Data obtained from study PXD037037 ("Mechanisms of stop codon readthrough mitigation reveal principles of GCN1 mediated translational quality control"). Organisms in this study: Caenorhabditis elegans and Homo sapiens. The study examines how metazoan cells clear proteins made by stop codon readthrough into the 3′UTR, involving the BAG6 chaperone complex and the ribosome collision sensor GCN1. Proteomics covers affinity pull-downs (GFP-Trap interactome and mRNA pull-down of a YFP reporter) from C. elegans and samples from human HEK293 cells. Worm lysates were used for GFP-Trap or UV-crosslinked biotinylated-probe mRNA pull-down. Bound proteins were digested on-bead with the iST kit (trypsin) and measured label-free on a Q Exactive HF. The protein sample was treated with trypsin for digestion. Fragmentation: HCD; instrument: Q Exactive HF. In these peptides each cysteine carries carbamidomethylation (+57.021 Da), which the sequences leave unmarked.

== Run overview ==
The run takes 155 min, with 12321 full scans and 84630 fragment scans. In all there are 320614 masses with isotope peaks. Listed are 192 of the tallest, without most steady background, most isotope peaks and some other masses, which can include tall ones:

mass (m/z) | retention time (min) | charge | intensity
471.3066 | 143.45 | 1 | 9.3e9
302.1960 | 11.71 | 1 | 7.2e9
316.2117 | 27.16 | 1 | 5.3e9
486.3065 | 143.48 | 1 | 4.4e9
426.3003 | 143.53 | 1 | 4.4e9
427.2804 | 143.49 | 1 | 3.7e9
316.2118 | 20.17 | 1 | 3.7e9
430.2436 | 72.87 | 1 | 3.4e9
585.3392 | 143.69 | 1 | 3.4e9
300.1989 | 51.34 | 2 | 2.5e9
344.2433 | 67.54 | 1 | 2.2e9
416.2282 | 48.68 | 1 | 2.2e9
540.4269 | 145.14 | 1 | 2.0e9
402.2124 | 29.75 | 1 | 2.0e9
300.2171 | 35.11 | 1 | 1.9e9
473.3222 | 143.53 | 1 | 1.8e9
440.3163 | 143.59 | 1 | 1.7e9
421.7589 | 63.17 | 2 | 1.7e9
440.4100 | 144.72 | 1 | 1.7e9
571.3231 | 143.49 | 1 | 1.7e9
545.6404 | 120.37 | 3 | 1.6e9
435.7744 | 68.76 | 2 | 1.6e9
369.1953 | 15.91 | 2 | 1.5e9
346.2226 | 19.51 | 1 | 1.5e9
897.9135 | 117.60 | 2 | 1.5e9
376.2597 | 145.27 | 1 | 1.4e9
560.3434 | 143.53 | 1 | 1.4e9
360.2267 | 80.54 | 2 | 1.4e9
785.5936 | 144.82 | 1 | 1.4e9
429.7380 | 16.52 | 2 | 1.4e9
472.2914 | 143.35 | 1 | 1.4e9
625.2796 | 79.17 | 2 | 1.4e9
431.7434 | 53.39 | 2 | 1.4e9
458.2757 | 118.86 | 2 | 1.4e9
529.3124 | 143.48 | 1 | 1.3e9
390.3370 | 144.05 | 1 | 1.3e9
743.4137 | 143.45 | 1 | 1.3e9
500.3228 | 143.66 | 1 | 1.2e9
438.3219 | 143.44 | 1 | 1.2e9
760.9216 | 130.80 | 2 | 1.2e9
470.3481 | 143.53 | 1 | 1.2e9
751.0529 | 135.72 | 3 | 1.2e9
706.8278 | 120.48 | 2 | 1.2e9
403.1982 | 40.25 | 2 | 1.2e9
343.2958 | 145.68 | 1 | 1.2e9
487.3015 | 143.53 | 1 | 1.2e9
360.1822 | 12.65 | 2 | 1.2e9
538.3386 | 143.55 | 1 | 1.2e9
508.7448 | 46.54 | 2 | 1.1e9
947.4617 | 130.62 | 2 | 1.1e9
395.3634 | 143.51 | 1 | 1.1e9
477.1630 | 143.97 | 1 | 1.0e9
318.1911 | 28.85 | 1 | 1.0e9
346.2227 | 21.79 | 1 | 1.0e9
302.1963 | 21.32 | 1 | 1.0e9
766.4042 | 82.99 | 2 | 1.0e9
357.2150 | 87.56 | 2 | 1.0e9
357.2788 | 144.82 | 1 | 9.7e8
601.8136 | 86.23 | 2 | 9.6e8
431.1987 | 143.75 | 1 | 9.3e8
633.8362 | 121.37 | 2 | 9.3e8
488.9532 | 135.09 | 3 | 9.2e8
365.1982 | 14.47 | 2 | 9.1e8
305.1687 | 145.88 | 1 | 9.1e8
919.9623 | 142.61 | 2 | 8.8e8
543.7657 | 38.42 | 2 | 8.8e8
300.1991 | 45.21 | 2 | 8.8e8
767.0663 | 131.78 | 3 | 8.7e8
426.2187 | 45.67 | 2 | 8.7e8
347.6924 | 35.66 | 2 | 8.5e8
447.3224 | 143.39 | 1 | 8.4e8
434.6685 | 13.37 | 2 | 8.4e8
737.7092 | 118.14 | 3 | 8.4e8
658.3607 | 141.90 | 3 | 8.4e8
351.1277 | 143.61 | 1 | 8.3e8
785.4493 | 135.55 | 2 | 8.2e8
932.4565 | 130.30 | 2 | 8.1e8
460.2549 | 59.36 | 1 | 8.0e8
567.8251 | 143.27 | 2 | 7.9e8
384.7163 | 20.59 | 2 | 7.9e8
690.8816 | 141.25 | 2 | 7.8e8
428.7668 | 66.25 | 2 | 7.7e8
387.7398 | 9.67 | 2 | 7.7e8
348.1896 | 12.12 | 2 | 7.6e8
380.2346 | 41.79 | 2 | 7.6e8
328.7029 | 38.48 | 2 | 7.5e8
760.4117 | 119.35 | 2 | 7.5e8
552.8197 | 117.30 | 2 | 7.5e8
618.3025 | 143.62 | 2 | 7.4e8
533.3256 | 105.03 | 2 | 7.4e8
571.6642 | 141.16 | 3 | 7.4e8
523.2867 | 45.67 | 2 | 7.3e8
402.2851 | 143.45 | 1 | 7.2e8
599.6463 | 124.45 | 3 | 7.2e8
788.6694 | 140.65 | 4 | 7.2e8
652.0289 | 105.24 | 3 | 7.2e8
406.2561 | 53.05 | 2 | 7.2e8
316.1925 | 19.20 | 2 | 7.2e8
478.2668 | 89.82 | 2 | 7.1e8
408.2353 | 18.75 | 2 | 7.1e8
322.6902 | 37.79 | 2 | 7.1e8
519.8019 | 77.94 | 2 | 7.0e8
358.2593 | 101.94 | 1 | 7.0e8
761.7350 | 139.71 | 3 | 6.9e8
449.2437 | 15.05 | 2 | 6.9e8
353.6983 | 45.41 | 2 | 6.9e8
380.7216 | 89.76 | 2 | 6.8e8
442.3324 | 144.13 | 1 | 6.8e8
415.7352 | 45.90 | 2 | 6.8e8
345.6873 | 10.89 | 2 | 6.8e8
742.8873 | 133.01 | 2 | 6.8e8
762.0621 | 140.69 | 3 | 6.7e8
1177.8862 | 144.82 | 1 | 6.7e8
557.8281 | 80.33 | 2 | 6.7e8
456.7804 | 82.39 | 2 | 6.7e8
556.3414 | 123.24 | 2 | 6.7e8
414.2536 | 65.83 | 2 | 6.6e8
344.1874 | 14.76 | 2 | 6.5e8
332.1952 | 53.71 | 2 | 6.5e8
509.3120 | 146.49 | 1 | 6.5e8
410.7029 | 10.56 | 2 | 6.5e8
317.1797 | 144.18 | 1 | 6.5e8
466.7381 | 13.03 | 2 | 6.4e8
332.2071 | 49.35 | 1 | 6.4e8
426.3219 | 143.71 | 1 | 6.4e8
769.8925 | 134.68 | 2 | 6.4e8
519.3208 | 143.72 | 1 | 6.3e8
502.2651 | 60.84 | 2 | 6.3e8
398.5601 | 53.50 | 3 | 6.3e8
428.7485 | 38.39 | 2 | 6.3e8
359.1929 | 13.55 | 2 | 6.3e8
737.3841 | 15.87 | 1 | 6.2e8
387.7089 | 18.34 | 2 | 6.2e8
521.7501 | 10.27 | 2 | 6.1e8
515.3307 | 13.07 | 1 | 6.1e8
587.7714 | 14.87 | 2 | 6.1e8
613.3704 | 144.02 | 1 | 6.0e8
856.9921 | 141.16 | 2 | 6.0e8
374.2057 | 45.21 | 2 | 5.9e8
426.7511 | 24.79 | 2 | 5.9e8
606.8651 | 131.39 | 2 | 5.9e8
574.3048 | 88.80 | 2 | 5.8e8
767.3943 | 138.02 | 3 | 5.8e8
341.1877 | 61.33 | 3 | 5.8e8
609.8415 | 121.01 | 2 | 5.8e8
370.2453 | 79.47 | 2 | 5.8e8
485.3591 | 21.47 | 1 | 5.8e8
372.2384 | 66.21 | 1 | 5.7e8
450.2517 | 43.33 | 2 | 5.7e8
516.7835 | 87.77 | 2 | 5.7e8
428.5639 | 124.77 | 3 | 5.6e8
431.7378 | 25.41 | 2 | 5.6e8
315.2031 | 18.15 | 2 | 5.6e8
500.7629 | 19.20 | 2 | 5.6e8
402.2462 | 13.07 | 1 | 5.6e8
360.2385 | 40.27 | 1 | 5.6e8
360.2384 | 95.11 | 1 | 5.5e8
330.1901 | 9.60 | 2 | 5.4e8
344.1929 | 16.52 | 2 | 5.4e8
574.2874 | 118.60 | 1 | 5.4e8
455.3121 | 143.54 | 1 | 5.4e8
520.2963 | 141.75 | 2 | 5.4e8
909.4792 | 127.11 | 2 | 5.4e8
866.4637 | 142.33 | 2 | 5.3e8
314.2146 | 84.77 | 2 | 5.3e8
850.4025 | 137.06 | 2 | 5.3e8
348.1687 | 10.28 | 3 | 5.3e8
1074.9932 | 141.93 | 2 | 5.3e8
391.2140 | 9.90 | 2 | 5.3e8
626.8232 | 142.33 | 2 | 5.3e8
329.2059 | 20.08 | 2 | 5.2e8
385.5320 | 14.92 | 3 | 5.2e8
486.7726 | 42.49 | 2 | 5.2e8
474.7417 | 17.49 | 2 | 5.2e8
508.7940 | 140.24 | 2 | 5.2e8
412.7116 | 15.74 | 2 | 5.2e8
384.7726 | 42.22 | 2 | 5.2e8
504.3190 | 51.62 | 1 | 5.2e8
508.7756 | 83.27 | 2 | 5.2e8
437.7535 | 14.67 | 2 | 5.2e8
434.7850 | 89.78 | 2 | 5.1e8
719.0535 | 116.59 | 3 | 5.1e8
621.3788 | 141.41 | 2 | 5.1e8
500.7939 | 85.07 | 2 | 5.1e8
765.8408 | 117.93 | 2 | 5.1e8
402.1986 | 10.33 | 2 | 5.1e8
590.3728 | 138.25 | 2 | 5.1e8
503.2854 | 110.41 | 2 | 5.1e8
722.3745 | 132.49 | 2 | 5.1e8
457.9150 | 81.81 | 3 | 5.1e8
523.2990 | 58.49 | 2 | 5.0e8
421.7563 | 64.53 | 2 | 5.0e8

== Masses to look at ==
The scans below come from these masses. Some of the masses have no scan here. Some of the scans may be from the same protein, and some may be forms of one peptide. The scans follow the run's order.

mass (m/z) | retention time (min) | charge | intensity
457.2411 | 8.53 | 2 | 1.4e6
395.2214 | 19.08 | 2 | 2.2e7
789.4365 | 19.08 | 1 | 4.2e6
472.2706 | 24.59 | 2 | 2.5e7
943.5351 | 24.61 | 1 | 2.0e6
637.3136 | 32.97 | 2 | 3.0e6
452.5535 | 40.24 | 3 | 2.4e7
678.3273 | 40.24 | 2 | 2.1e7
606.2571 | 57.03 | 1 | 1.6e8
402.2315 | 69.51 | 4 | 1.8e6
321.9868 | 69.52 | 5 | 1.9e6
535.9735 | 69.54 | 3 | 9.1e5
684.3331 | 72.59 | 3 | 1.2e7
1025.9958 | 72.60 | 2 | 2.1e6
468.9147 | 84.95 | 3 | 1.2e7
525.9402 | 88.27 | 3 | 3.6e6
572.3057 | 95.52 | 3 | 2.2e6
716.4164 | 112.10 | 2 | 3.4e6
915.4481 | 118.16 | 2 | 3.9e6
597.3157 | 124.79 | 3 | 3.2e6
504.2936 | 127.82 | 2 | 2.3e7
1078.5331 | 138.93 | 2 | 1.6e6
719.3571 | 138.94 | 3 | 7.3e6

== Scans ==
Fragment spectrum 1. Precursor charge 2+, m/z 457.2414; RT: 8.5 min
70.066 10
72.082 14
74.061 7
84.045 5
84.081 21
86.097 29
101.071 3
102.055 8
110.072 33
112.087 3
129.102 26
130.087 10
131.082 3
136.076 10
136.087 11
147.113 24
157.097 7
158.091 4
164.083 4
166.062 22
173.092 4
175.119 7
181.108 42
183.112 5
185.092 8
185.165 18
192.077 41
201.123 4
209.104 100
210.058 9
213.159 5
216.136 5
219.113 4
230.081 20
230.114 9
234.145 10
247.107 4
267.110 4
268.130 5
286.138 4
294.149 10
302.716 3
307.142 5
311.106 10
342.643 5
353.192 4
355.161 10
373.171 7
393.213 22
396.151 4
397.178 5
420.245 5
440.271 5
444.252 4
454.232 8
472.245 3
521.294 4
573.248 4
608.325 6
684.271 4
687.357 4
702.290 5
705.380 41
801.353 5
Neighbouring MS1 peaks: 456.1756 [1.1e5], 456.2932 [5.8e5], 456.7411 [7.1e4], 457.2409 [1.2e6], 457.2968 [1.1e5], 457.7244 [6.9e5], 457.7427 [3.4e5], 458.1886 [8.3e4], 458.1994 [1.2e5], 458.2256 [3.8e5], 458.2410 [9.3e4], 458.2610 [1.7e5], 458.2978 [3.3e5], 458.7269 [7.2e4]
Sequence: AHPSTSVSK, probability 99%
Protein: Receptor-type tyrosine-protein phosphatase (clr-1, H2KZM6)
Assigned peaks: Imm-P (70.07); Imm-V (72.08); Imm-T (74.06); Imm-K-NH3 (84.08); Imm-H (110.07); y(1)-H2O (129.10); y(1)-NH3 (130.09); y(1) (147.11); internal PS-CO (157.10); a(2) (181.11); internal PS (185.09); b(2) (209.10); y(2)-H2O (216.14); y(2) (234.15); internal PST-H2O (268.13); internal PST (286.14); y(7)++ (353.19); internal PSTS (373.17); y(4) (420.25); y(5) (521.29); y(6) (608.33); y(7) (705.38)

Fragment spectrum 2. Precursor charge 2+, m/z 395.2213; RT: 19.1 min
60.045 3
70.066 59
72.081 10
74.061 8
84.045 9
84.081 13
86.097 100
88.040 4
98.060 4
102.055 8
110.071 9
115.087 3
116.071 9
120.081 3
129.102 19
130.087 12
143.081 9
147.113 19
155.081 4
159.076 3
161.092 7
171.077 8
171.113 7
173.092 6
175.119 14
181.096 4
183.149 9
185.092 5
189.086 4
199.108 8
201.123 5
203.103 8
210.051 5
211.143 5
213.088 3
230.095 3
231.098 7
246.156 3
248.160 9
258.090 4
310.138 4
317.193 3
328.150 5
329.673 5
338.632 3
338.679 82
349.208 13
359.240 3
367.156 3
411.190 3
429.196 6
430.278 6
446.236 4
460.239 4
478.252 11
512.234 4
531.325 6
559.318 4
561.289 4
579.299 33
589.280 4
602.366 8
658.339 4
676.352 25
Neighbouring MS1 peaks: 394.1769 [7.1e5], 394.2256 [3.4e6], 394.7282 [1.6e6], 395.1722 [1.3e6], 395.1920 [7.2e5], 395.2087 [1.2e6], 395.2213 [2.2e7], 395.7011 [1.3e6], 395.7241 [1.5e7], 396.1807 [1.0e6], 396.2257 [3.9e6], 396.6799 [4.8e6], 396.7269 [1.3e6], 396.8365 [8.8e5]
Sequence: LPTETTK, probability 99%
Protein: Cytochrome c oxidase assembly factor 3 (coa-3, Q20033)
Assigned peaks: Imm-P (70.07); Imm-T (74.06); Imm-E-H2O (84.05); Imm-K-NH3 (84.08); Imm-L/I (86.10); Imm-E (102.06); y(1)-H2O (129.10); y(1)-NH3 (130.09); y(1) (147.11); internal PT-CO (171.11); internal PT-H2O (181.10); a(2) (183.15); internal TT-H2O (185.09); internal PT (199.11); internal TT (203.10); b(2) (211.14); internal TE-H2O (213.09); internal TE (231.10); y(2) (248.16); internal PTE-H2O (310.14); internal PTE (328.15); y(6)-H2O++ (329.67); y(6)++ (338.68); y(3) (349.21); internal PTET (429.20); y(4)-H2O (460.24); y(4) (478.25); y(5)-H2O (561.29); y(5) (579.30); y(6)-H2O (658.34); y(6) (676.35)

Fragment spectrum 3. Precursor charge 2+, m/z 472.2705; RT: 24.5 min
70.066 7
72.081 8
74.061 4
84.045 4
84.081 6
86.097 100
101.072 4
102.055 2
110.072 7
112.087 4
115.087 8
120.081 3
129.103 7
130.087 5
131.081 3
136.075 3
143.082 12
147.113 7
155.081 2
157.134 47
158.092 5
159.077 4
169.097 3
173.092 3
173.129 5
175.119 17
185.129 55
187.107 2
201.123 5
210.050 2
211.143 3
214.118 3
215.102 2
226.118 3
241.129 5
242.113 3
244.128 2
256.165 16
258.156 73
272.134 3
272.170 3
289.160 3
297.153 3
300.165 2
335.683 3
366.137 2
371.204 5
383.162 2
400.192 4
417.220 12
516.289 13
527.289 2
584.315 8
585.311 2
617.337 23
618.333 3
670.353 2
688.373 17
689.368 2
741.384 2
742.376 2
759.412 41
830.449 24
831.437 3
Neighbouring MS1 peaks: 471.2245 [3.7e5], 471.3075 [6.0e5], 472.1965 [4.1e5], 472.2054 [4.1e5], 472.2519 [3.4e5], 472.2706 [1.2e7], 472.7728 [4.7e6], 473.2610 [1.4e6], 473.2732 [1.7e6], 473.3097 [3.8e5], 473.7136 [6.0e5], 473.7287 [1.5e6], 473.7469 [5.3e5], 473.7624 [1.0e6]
Sequence: IAAATVQNR, probability 99%
Protein: NADH dehydrogenase [ubiquinone] 1 alpha subcomplex subunit 7 (ndua-7, O02267)
Assigned peaks: Imm-V (72.08); Imm-T (74.06); Imm-Q-NH3 (84.05); Imm-L/I (86.10); Imm-Q (101.07); Imm-R-NH3 (112.09); internal AA-CO (115.09); internal AA (143.08); internal AT-H2O (155.08); a(2) (157.13); y(1)-NH3 (158.09); internal AT (173.09); internal TV-CO (173.13); y(1) (175.12); b(2) (185.13); internal TV (201.12); internal AAA (214.12); internal AAT-H2O (226.12); internal AAT (244.13); b(3) (256.17); y(2)-NH3 (272.13); y(2) (289.16); y(5)-H2O++ (300.17); y(6)-H2O++ (335.68); y(7)-H2O++ (371.20); y(3)-NH3 (400.19); y(3) (417.22); y(4) (516.29); y(5) (617.34); y(6) (688.37); y(7) (759.41); y(8) (830.45)

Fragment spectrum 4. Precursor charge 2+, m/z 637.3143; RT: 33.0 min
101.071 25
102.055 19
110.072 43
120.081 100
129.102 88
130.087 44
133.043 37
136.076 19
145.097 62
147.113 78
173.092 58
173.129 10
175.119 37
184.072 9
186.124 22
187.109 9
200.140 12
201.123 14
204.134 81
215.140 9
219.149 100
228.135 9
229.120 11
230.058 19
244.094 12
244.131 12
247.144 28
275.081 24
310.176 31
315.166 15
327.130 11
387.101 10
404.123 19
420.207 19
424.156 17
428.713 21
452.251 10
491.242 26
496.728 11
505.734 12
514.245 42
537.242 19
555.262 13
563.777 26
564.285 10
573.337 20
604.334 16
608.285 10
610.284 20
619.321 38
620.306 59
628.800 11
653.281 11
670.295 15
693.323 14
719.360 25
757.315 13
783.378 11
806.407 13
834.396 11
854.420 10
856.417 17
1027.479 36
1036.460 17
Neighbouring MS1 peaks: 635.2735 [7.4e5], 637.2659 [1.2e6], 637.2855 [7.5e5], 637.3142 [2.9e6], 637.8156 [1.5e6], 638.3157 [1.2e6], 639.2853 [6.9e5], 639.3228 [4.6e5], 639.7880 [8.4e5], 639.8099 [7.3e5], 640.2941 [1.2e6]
Sequence: FVGNHDIASEGK, probability 99%
Protein: Mitochondrial Ribosomal Protein, Small (mrps-34, Q21601)
Assigned peaks: Imm-E (102.06); Imm-H (110.07); Imm-F (120.08); y(1)-H2O (129.10); y(1)-NH3 (130.09); y(1) (147.11); y(2)-H2O (186.12); y(2)-NH3 (187.11); internal DI-CO (201.12); y(2) (204.13); a(2) (219.15); internal DI (229.12); b(2) (247.14); y(3)-H2O (315.17); y(4) (420.21); internal GNHD (424.16); y(8)++ (428.71); y(5) (491.24); y(10)-NH3++ (505.73); y(10)++ (514.25); b(5) (555.26); y(11)++ (563.78); y(6) (604.33); parent-NH3++ (628.80); b(6) (670.30); y(7) (719.36); b(7) (783.38); b(8) (854.42); y(8) (856.42); y(10) (1027.48)

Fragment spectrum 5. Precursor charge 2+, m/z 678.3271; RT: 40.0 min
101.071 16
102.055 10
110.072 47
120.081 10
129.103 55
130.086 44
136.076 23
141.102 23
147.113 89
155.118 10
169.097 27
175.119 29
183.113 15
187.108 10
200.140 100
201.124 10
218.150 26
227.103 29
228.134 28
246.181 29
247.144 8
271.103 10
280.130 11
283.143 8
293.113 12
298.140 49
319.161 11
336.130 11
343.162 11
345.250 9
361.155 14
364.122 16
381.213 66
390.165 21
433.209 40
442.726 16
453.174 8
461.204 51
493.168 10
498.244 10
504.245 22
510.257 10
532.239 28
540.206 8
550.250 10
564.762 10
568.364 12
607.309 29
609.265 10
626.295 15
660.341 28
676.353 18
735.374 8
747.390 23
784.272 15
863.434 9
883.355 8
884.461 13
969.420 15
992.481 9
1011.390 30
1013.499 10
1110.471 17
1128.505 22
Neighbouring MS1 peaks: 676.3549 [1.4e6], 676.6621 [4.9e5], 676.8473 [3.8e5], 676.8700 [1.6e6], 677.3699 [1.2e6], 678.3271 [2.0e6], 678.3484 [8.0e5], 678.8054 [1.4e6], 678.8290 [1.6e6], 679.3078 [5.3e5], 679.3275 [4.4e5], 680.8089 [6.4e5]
Sequence: NIDEHASEDVVK, probability 99%
Protein: Ras-related protein Rab-10 (rab-10, Q94148)
Assigned peaks: Imm-E (102.06); Imm-H (110.07); y(1)-H2O (129.10); y(1)-NH3 (130.09); y(1) (147.11); a(2) (200.14); b(2) (228.13); y(2) (246.18); b(3) (343.16); y(3) (345.25); y(8)++ (442.73); internal DEHA (453.17); y(9)-H2O++ (498.24); y(10)++ (564.76); b(5) (609.27); y(6) (676.35); y(7) (747.39); y(9) (1013.50); b(10) (1110.47)

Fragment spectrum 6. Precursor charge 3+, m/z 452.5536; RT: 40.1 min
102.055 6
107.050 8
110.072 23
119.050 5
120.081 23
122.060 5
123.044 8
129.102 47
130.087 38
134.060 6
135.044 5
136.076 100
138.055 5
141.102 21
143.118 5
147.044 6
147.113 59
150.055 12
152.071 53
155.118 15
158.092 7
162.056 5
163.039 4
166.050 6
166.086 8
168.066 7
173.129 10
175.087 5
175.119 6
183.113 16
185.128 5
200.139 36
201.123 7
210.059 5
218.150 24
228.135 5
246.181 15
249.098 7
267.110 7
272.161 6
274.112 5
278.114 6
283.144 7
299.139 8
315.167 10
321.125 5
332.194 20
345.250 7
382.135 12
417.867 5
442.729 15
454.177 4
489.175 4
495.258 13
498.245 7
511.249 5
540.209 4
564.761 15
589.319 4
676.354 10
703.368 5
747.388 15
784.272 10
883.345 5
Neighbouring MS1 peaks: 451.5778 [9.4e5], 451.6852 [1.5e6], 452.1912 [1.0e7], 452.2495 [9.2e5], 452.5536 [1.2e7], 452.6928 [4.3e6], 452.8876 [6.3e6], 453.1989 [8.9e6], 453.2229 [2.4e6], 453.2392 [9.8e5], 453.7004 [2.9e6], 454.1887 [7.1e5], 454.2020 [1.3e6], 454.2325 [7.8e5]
The same neutral mass as scan 5, in a different charge state and at about the same time. Recurring here: scan 5's b(2), y(1), y(2), y(3), y(6), y(7), y(8)++ and y(10)++.
Sequence: NIDEHASEDVVK, probability 99%
Protein: Ras-related protein Rab-10 (rab-10, Q94148)
Assigned peaks: Imm-E (102.06); Imm-H (110.07); y(1)-H2O (129.10); y(1)-NH3 (130.09); y(1) (147.11); y(3)++ (173.13); a(2) (200.14); b(2) (228.14); y(2) (246.18); a(3) (315.17); y(3) (345.25); internal DEH (382.14); y(8)++ (442.73); y(9)-H2O++ (498.25); y(10)++ (564.76); y(5) (589.32); y(6) (676.35); y(7) (747.39)

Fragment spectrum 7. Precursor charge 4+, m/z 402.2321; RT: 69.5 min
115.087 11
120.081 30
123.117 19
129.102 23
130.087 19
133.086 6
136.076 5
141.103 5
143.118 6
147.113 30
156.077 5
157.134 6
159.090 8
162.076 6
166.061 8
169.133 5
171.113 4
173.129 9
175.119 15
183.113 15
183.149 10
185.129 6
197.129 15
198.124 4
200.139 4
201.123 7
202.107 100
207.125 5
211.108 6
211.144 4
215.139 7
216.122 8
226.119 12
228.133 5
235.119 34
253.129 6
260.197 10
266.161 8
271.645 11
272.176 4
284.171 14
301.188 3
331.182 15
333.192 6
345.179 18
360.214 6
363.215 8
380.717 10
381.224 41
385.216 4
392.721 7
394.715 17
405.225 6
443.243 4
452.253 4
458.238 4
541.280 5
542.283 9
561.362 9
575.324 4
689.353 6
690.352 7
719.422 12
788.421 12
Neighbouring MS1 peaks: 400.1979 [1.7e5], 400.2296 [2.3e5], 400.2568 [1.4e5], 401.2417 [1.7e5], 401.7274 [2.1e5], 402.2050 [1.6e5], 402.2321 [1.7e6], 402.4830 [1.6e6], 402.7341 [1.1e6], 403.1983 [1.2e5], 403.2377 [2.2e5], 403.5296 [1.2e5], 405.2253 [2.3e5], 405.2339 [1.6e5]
Sequence: VPLGHHFVPQIPHK, probability 90%
Protein: ZM domain-containing protein (hpo-34, K8FDY0)
Assigned peaks: Imm-F (120.08); y(1)-H2O (129.10); y(1)-NH3 (130.09); y(1) (147.11); a(2) (169.13); b(2) (197.13); y(2)-H2O (266.16); y(2) (284.17); y(6)++ (360.21); y(3)-H2O (363.22); y(3) (381.22); b(7)++ (394.72); internal PLGH (405.23); internal PLGHH (542.28); internal PLGHHF (689.35); y(6) (719.42); b(7) (788.42)

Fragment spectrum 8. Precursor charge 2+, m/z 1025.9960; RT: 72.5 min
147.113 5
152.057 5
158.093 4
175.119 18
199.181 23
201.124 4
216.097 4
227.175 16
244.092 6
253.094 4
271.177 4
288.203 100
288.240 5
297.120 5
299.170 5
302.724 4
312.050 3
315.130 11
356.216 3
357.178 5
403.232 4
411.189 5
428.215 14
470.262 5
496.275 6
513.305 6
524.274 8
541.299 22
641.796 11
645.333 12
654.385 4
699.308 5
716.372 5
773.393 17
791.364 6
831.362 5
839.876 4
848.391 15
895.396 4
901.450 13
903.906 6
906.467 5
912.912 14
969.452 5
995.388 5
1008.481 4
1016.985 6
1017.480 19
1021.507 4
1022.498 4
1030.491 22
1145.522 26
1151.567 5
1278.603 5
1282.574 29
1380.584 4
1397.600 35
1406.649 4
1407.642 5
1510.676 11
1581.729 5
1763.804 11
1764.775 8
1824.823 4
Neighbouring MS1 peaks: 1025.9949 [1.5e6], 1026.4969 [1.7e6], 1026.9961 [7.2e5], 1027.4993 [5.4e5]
Sequence: LIENAIDHDEQGAGNADLR, probability 99%
Protein: Syntaxin-1A homolog (unc-64, O16000)
Assigned peaks: y(1)-NH3 (158.09); y(1) (175.12); a(2) (199.18); internal EN-CO (216.10); b(2) (227.18); internal EN (244.09); internal DH (253.09); y(2)-NH3 (271.18); y(2) (288.20); internal ENA-H2O (297.12); internal NAI (299.17); internal ENA (315.13); b(3) (356.22); internal IEN (357.18); y(3) (403.23); internal IENA (428.22); b(4) (470.26); a(5) (513.31); b(5)-NH3 (524.27); b(5) (541.30); y(12)++ (641.80); y(6) (645.33); b(6) (654.39); y(13)++ (699.31); y(7) (716.37); y(8) (773.39); y(15)++ (791.36); y(16)-NH3++ (839.88); y(16)++ (848.39); y(9) (901.45); y(17)-H2O++ (903.91); b(8) (906.47); y(17)++ (912.91); y(18)++ (969.45); parent-H2O++ (1016.99); parent-NH3++ (1017.48); b(9) (1021.51); y(10) (1030.49); y(11) (1145.52); b(11) (1278.60); y(12) (1282.57); y(13)-NH3 (1380.58); y(13) (1397.60); b(13) (1406.65); b(13) isotope (1407.64); y(14) (1510.68); y(15) (1581.73); b(17) (1763.80); y(17) (1824.82)

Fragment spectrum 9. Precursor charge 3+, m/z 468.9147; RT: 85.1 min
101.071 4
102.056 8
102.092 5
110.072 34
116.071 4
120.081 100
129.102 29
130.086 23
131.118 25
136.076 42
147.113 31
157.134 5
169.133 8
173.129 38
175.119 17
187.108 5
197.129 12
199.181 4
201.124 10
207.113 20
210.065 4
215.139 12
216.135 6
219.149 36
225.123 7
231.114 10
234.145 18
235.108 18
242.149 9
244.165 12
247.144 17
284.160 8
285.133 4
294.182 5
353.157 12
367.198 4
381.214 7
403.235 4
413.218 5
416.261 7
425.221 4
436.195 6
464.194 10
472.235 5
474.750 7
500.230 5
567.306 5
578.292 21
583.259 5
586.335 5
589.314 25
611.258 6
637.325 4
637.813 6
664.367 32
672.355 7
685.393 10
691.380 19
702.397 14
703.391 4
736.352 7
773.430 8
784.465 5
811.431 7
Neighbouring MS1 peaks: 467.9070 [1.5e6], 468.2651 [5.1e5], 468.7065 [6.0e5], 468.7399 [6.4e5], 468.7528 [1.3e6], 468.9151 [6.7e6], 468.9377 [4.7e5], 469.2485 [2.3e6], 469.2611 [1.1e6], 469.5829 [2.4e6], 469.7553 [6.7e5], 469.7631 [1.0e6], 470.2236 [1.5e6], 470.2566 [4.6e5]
Sequence: LQTNHFPVSFSK, probability 99%
Protein: glutamine--fructose-6-phosphate transaminase (isomerizing) (gfat-1, Q19130)
Assigned peaks: Imm-Q (101.07); Imm-H (110.07); Imm-F (120.08); y(1)-H2O (129.10); y(1)-NH3 (130.09); y(1) (147.11); y(2)-H2O (216.14); b(2)-NH3 (225.12); y(2) (234.15); b(2) (242.15); y(5)++ (284.16); internal TNH (353.16); y(3) (381.21); y(8)++ (474.75); y(11)-H2O++ (637.33); y(11)-NH3++ (637.81); y(6) (664.37); y(7) (811.43)

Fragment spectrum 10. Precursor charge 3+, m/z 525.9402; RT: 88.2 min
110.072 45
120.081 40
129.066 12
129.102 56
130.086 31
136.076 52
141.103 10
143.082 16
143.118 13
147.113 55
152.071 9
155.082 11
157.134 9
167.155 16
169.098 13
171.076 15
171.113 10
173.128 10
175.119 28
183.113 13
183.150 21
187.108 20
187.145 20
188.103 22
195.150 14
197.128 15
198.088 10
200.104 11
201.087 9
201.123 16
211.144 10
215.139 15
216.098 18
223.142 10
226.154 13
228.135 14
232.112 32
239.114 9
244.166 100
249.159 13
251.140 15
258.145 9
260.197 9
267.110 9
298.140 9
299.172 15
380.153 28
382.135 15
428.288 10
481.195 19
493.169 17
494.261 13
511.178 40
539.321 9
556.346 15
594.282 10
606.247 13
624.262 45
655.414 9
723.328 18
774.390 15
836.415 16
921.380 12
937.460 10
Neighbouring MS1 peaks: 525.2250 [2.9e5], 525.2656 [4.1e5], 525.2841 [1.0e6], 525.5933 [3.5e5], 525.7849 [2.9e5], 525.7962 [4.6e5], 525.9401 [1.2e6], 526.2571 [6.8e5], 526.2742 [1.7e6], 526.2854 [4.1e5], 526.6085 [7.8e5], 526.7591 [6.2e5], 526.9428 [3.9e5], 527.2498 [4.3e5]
Sequence: EDHELPAEVQALPK, probability 99%
Protein: tRNA-dihydrouridine(47) synthase [NAD(P)(+)] (CELE_Y37E11B.5, Q9TYN2)
Assigned peaks: Imm-H (110.07); y(1)-H2O (129.10); y(1)-NH3 (130.09); y(1) (147.11); y(2)-H2O (226.15); y(2) (244.17); internal PAE (298.14); internal VQA (299.17); b(3) (382.14); y(4) (428.29); b(4)-H2O (493.17); b(4) (511.18); y(5)-NH3 (539.32); y(5) (556.35); b(5)-H2O (606.25); b(5) (624.26); y(6) (655.41)

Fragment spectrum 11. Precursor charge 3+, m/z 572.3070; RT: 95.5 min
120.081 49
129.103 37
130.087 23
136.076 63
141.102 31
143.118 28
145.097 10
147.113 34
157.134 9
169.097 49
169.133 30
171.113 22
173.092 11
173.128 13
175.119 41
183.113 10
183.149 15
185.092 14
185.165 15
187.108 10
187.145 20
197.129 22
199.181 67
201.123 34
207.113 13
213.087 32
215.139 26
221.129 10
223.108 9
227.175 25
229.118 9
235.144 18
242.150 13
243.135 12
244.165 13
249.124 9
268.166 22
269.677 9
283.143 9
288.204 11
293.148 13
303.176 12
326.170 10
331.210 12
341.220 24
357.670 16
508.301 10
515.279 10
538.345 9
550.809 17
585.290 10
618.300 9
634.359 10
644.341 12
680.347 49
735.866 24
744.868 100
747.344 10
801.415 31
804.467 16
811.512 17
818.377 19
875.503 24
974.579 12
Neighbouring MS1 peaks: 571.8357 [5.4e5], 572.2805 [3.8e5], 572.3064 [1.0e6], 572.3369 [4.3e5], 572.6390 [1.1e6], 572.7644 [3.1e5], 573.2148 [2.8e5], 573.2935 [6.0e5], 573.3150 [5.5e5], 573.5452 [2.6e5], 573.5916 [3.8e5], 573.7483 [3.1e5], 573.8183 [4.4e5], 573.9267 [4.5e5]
Sequence: unknown

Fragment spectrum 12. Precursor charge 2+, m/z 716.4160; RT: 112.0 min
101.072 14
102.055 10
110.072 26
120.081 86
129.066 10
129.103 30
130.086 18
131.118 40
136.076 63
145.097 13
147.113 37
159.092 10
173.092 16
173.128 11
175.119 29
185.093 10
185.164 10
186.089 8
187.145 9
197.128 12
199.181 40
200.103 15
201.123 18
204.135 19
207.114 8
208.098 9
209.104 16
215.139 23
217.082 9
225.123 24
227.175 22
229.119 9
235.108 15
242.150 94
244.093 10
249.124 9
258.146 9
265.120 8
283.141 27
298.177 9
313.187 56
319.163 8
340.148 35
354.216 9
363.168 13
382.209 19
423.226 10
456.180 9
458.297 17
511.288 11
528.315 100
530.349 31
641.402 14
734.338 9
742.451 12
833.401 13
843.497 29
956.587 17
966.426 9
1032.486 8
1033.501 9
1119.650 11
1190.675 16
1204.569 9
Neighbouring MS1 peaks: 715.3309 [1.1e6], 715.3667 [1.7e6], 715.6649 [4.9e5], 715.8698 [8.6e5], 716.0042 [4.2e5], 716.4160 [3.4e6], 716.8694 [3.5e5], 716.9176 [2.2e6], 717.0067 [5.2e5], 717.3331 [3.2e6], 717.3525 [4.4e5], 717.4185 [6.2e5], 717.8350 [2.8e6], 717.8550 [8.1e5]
Sequence: IQAYLTTLPANVK, probability 99%
Protein: SXP/RAL-2 family protein Ani s 5-like cation-binding domain-containing protein (srlf-34, Q23683)
Assigned peaks: Imm-Q (101.07); y(1)-H2O (129.10); y(1)-NH3 (130.09); Imm-Y (136.08); y(1) (147.11); b(2)-NH3 (225.12); b(2) (242.15); internal PAN (283.14); b(3) (313.19); internal QAY (363.17); internal PANV (382.21); y(5)-NH3 (511.29); y(5) (528.32); y(6) (641.40); y(7) (742.45); y(8) (843.50); y(9) (956.59); y(10) (1119.65); y(11) (1190.68)

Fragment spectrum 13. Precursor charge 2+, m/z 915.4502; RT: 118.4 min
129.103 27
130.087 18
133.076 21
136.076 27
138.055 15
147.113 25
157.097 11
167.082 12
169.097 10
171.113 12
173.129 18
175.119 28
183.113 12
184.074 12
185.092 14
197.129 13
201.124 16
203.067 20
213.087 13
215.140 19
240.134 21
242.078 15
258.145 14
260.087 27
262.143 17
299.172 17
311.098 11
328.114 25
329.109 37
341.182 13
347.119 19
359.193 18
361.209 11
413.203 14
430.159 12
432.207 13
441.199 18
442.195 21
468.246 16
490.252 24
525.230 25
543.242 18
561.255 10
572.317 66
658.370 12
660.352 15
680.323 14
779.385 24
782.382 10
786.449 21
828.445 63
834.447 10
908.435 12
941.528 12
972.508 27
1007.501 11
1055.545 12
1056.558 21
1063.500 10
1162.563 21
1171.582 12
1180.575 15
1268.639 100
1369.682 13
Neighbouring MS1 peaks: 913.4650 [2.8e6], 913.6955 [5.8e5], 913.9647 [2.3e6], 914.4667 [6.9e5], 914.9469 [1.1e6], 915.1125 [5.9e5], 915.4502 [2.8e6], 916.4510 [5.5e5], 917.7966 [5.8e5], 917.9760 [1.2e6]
Sequence: SDGSLTPDDLPAAVEVDK isolated at M+1, probability 99%
Protein: Receptor-type tyrosine-protein phosphatase (clr-1, H2KZM6)
Assigned peaks: y(1)-H2O (129.10); y(1)-NH3 (130.09); y(1) (147.11); b(2) (203.07); internal PAA (240.13); b(3)-H2O (242.08); internal GSL (258.15); b(3) (260.09); y(2) (262.14); internal PDD (328.11); b(4)-H2O (329.11); b(4) (347.12); internal GSLT (359.19); y(3) (361.21); internal PDDL (441.20); b(5)-H2O (442.20); internal PAAVE (468.25); y(4) (490.25); b(6)-H2O (543.24); b(6) (561.26); y(6) (660.35); y(8) (828.45); y(9) (941.53); y(10) (1056.56); y(11) (1171.58); y(12) (1268.64); y(13) (1369.68)

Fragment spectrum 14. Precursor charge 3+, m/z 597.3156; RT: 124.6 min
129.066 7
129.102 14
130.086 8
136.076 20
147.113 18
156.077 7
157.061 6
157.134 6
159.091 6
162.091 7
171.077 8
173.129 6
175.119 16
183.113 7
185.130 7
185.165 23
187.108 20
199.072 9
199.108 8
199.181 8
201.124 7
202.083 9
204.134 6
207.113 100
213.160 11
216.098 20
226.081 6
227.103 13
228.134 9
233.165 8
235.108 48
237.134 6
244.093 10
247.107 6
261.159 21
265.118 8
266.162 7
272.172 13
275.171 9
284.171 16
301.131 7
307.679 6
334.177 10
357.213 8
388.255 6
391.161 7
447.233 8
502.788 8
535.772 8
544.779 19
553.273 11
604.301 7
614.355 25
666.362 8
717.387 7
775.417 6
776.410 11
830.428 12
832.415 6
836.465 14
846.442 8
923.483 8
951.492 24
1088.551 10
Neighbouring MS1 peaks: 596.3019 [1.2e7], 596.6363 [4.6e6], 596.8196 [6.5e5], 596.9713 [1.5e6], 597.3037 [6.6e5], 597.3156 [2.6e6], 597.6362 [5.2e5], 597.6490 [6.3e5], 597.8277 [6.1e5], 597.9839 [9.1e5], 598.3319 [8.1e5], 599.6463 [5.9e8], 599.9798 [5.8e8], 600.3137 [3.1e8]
Sequence: NEFLVVHN[+0.9840]GIITNYR, probability 99%
Protein: glutamine--fructose-6-phosphate transaminase (isomerizing) (gfat-1, Q19130)
Assigned peaks: Imm-Y (136.08); y(1) (175.12); a(2) (216.10); b(2)-H2O (226.08); b(2) (244.09); b(3) (391.16); y(9)-H2O++ (535.77); y(9)++ (544.78); y(4) (553.27); y(5) (666.36); y(7) (836.47); y(8) (951.49); y(9) (1088.55)

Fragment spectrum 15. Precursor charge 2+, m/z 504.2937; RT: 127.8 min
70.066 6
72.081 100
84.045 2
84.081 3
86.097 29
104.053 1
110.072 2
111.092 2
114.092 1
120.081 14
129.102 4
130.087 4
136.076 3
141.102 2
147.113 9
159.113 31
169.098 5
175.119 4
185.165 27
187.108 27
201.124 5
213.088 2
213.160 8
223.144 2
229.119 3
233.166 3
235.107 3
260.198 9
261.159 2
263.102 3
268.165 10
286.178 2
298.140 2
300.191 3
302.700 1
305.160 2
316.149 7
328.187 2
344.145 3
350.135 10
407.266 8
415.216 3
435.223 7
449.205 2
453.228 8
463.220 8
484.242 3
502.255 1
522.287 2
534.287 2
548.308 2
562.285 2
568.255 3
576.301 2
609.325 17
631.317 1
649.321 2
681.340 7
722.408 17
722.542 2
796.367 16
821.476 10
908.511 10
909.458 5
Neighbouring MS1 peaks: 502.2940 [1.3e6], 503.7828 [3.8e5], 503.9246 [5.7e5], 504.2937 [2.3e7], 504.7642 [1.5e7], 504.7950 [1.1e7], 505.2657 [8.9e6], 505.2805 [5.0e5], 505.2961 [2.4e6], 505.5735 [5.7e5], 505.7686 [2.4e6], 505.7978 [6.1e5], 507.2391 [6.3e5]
Sequence: VSVLSDFIK, probability 99%
Protein: glutamine--fructose-6-phosphate transaminase (isomerizing) (gfat-1, Q19130)
Assigned peaks: Imm-V (72.08); Imm-K-NH3 (84.08); Imm-L/I (86.10); Imm-F (120.08); y(1)-H2O (129.10); y(1)-NH3 (130.09); y(1) (147.11); a(2) (159.11); b(2)-H2O (169.10); b(2) (187.11); internal LS (201.12); internal FI-CO (233.17); internal DF-CO (235.11); y(2) (260.20); internal FI (261.16); internal DF (263.10); b(3)-H2O (268.17); b(3) (286.18); internal LSD-H2O (298.14); internal SVL (300.19); internal LSD (316.15); internal SDF (350.14); y(3) (407.27); internal VLSD (415.22); internal LSDF (463.22); y(4) (522.29); y(5) (609.33); y(6) (722.41); y(7) (821.48); y(8) (908.51)
Further peaks fit a co-eluting peptide: VLDIDMFR/2 at m/z 504.76, with y(1) (175.12); b(2) (213.16); b(3) (328.19); y(3) (453.23); y(4) (568.26); y(5) (681.34); y(6) (796.37)

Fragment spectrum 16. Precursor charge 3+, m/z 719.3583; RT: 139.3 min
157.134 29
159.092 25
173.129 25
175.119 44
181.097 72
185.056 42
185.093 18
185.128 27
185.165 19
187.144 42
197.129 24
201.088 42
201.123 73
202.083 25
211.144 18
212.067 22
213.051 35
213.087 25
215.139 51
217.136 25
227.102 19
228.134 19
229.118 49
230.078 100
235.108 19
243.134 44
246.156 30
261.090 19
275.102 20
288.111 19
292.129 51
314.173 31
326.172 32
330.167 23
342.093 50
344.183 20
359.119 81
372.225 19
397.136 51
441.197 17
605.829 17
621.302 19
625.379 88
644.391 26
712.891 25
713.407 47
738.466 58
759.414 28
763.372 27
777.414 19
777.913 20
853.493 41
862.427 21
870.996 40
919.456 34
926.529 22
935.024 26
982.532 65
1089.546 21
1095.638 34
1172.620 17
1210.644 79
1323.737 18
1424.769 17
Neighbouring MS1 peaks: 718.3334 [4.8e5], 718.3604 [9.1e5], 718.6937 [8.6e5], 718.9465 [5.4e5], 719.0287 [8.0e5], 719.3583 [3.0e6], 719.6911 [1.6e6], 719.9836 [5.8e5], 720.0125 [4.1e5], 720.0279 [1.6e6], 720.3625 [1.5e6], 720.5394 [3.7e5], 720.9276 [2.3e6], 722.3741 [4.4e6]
Sequence: DNEMLETIDIEDLPRPQK, probability 99%
Protein: Cytochrome c oxidase assembly factor 3 (coa-3, Q20033)
Assigned peaks: a(2) (202.08); b(2)-H2O (212.07); b(2)-NH3 (213.05); b(2) (230.08); internal DLP (326.17); internal TID (330.17); b(3)-NH3 (342.09); internal LET (344.18); b(3) (359.12); y(3) (372.23); y(10)++ (605.83); y(5) (625.38); y(12)++ (712.89); y(6) (738.47); y(13)++ (777.41); y(13)++ isotope (777.91); y(7) (853.49); y(8) (982.53); y(10) (1210.64); y(11) (1323.74); y(12) (1424.77)

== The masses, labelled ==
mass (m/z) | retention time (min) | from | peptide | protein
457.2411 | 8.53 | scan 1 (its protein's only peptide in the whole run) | AHPSTSVSK | clr-1 (rests on one peptide)
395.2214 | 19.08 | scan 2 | LPTETTK | coa-3
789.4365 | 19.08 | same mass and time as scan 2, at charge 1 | LPTETTK | coa-3
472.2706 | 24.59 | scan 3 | IAAATVQNR | ndua-7
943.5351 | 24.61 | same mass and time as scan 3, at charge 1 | IAAATVQNR | ndua-7
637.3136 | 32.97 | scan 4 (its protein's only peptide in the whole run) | FVGNHDIASEGK | mrps-34 (rests on one peptide)
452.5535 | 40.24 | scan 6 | NIDEHASEDVVK | rab-10
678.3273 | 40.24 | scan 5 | NIDEHASEDVVK | rab-10
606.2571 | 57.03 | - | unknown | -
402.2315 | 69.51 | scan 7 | VPLGHHFVPQIPHK | hpo-34
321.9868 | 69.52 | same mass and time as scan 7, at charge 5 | VPLGHHFVPQIPHK | hpo-34
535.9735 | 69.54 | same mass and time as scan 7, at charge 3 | VPLGHHFVPQIPHK | hpo-34
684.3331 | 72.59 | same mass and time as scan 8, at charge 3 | LIENAIDHDEQGAGNADLR | unc-64
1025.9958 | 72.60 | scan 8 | LIENAIDHDEQGAGNADLR | unc-64
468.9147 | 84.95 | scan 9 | LQTNHFPVSFSK | gfat-1
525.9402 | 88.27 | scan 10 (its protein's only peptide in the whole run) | EDHELPAEVQALPK | tRNA-dihydrouridine(47) synthase [NAD(P)(+)] (Q9TYN2) (rests on one peptide)
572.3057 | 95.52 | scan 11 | unknown | -
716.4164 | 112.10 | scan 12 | IQAYLTTLPANVK | srlf-34
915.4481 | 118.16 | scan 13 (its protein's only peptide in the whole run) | SDGSLTPDDLPAAVEVDK isolated at M+1 | clr-1 (rests on one peptide)
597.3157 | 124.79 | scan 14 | NEFLVVHN[+0.9840]GIITNYR | gfat-1
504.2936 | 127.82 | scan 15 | VSVLSDFIK | gfat-1
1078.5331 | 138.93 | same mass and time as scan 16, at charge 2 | DNEMLETIDIEDLPRPQK | coa-3
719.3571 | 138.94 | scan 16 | DNEMLETIDIEDLPRPQK | coa-3

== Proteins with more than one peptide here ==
- Scans 1 and 13: 2 peptides of Receptor-type tyrosine-protein phosphatase (clr-1, H2KZM6). These scans cover residues 173-181 and 415-432 of its 1409 residues.
- Scans 2 and 16: 2 peptides of Cytochrome c oxidase assembly factor 3 (coa-3, Q20033). These scans cover residues 28-34 and 43-60 of its 133 residues.
- Scans 9, 14 and 15: 3 peptides of glutamine--fructose-6-phosphate transaminase (isomerizing) (gfat-1, Q19130). These scans cover residues 64-72, 115-129 and 214-225 of its 725 residues.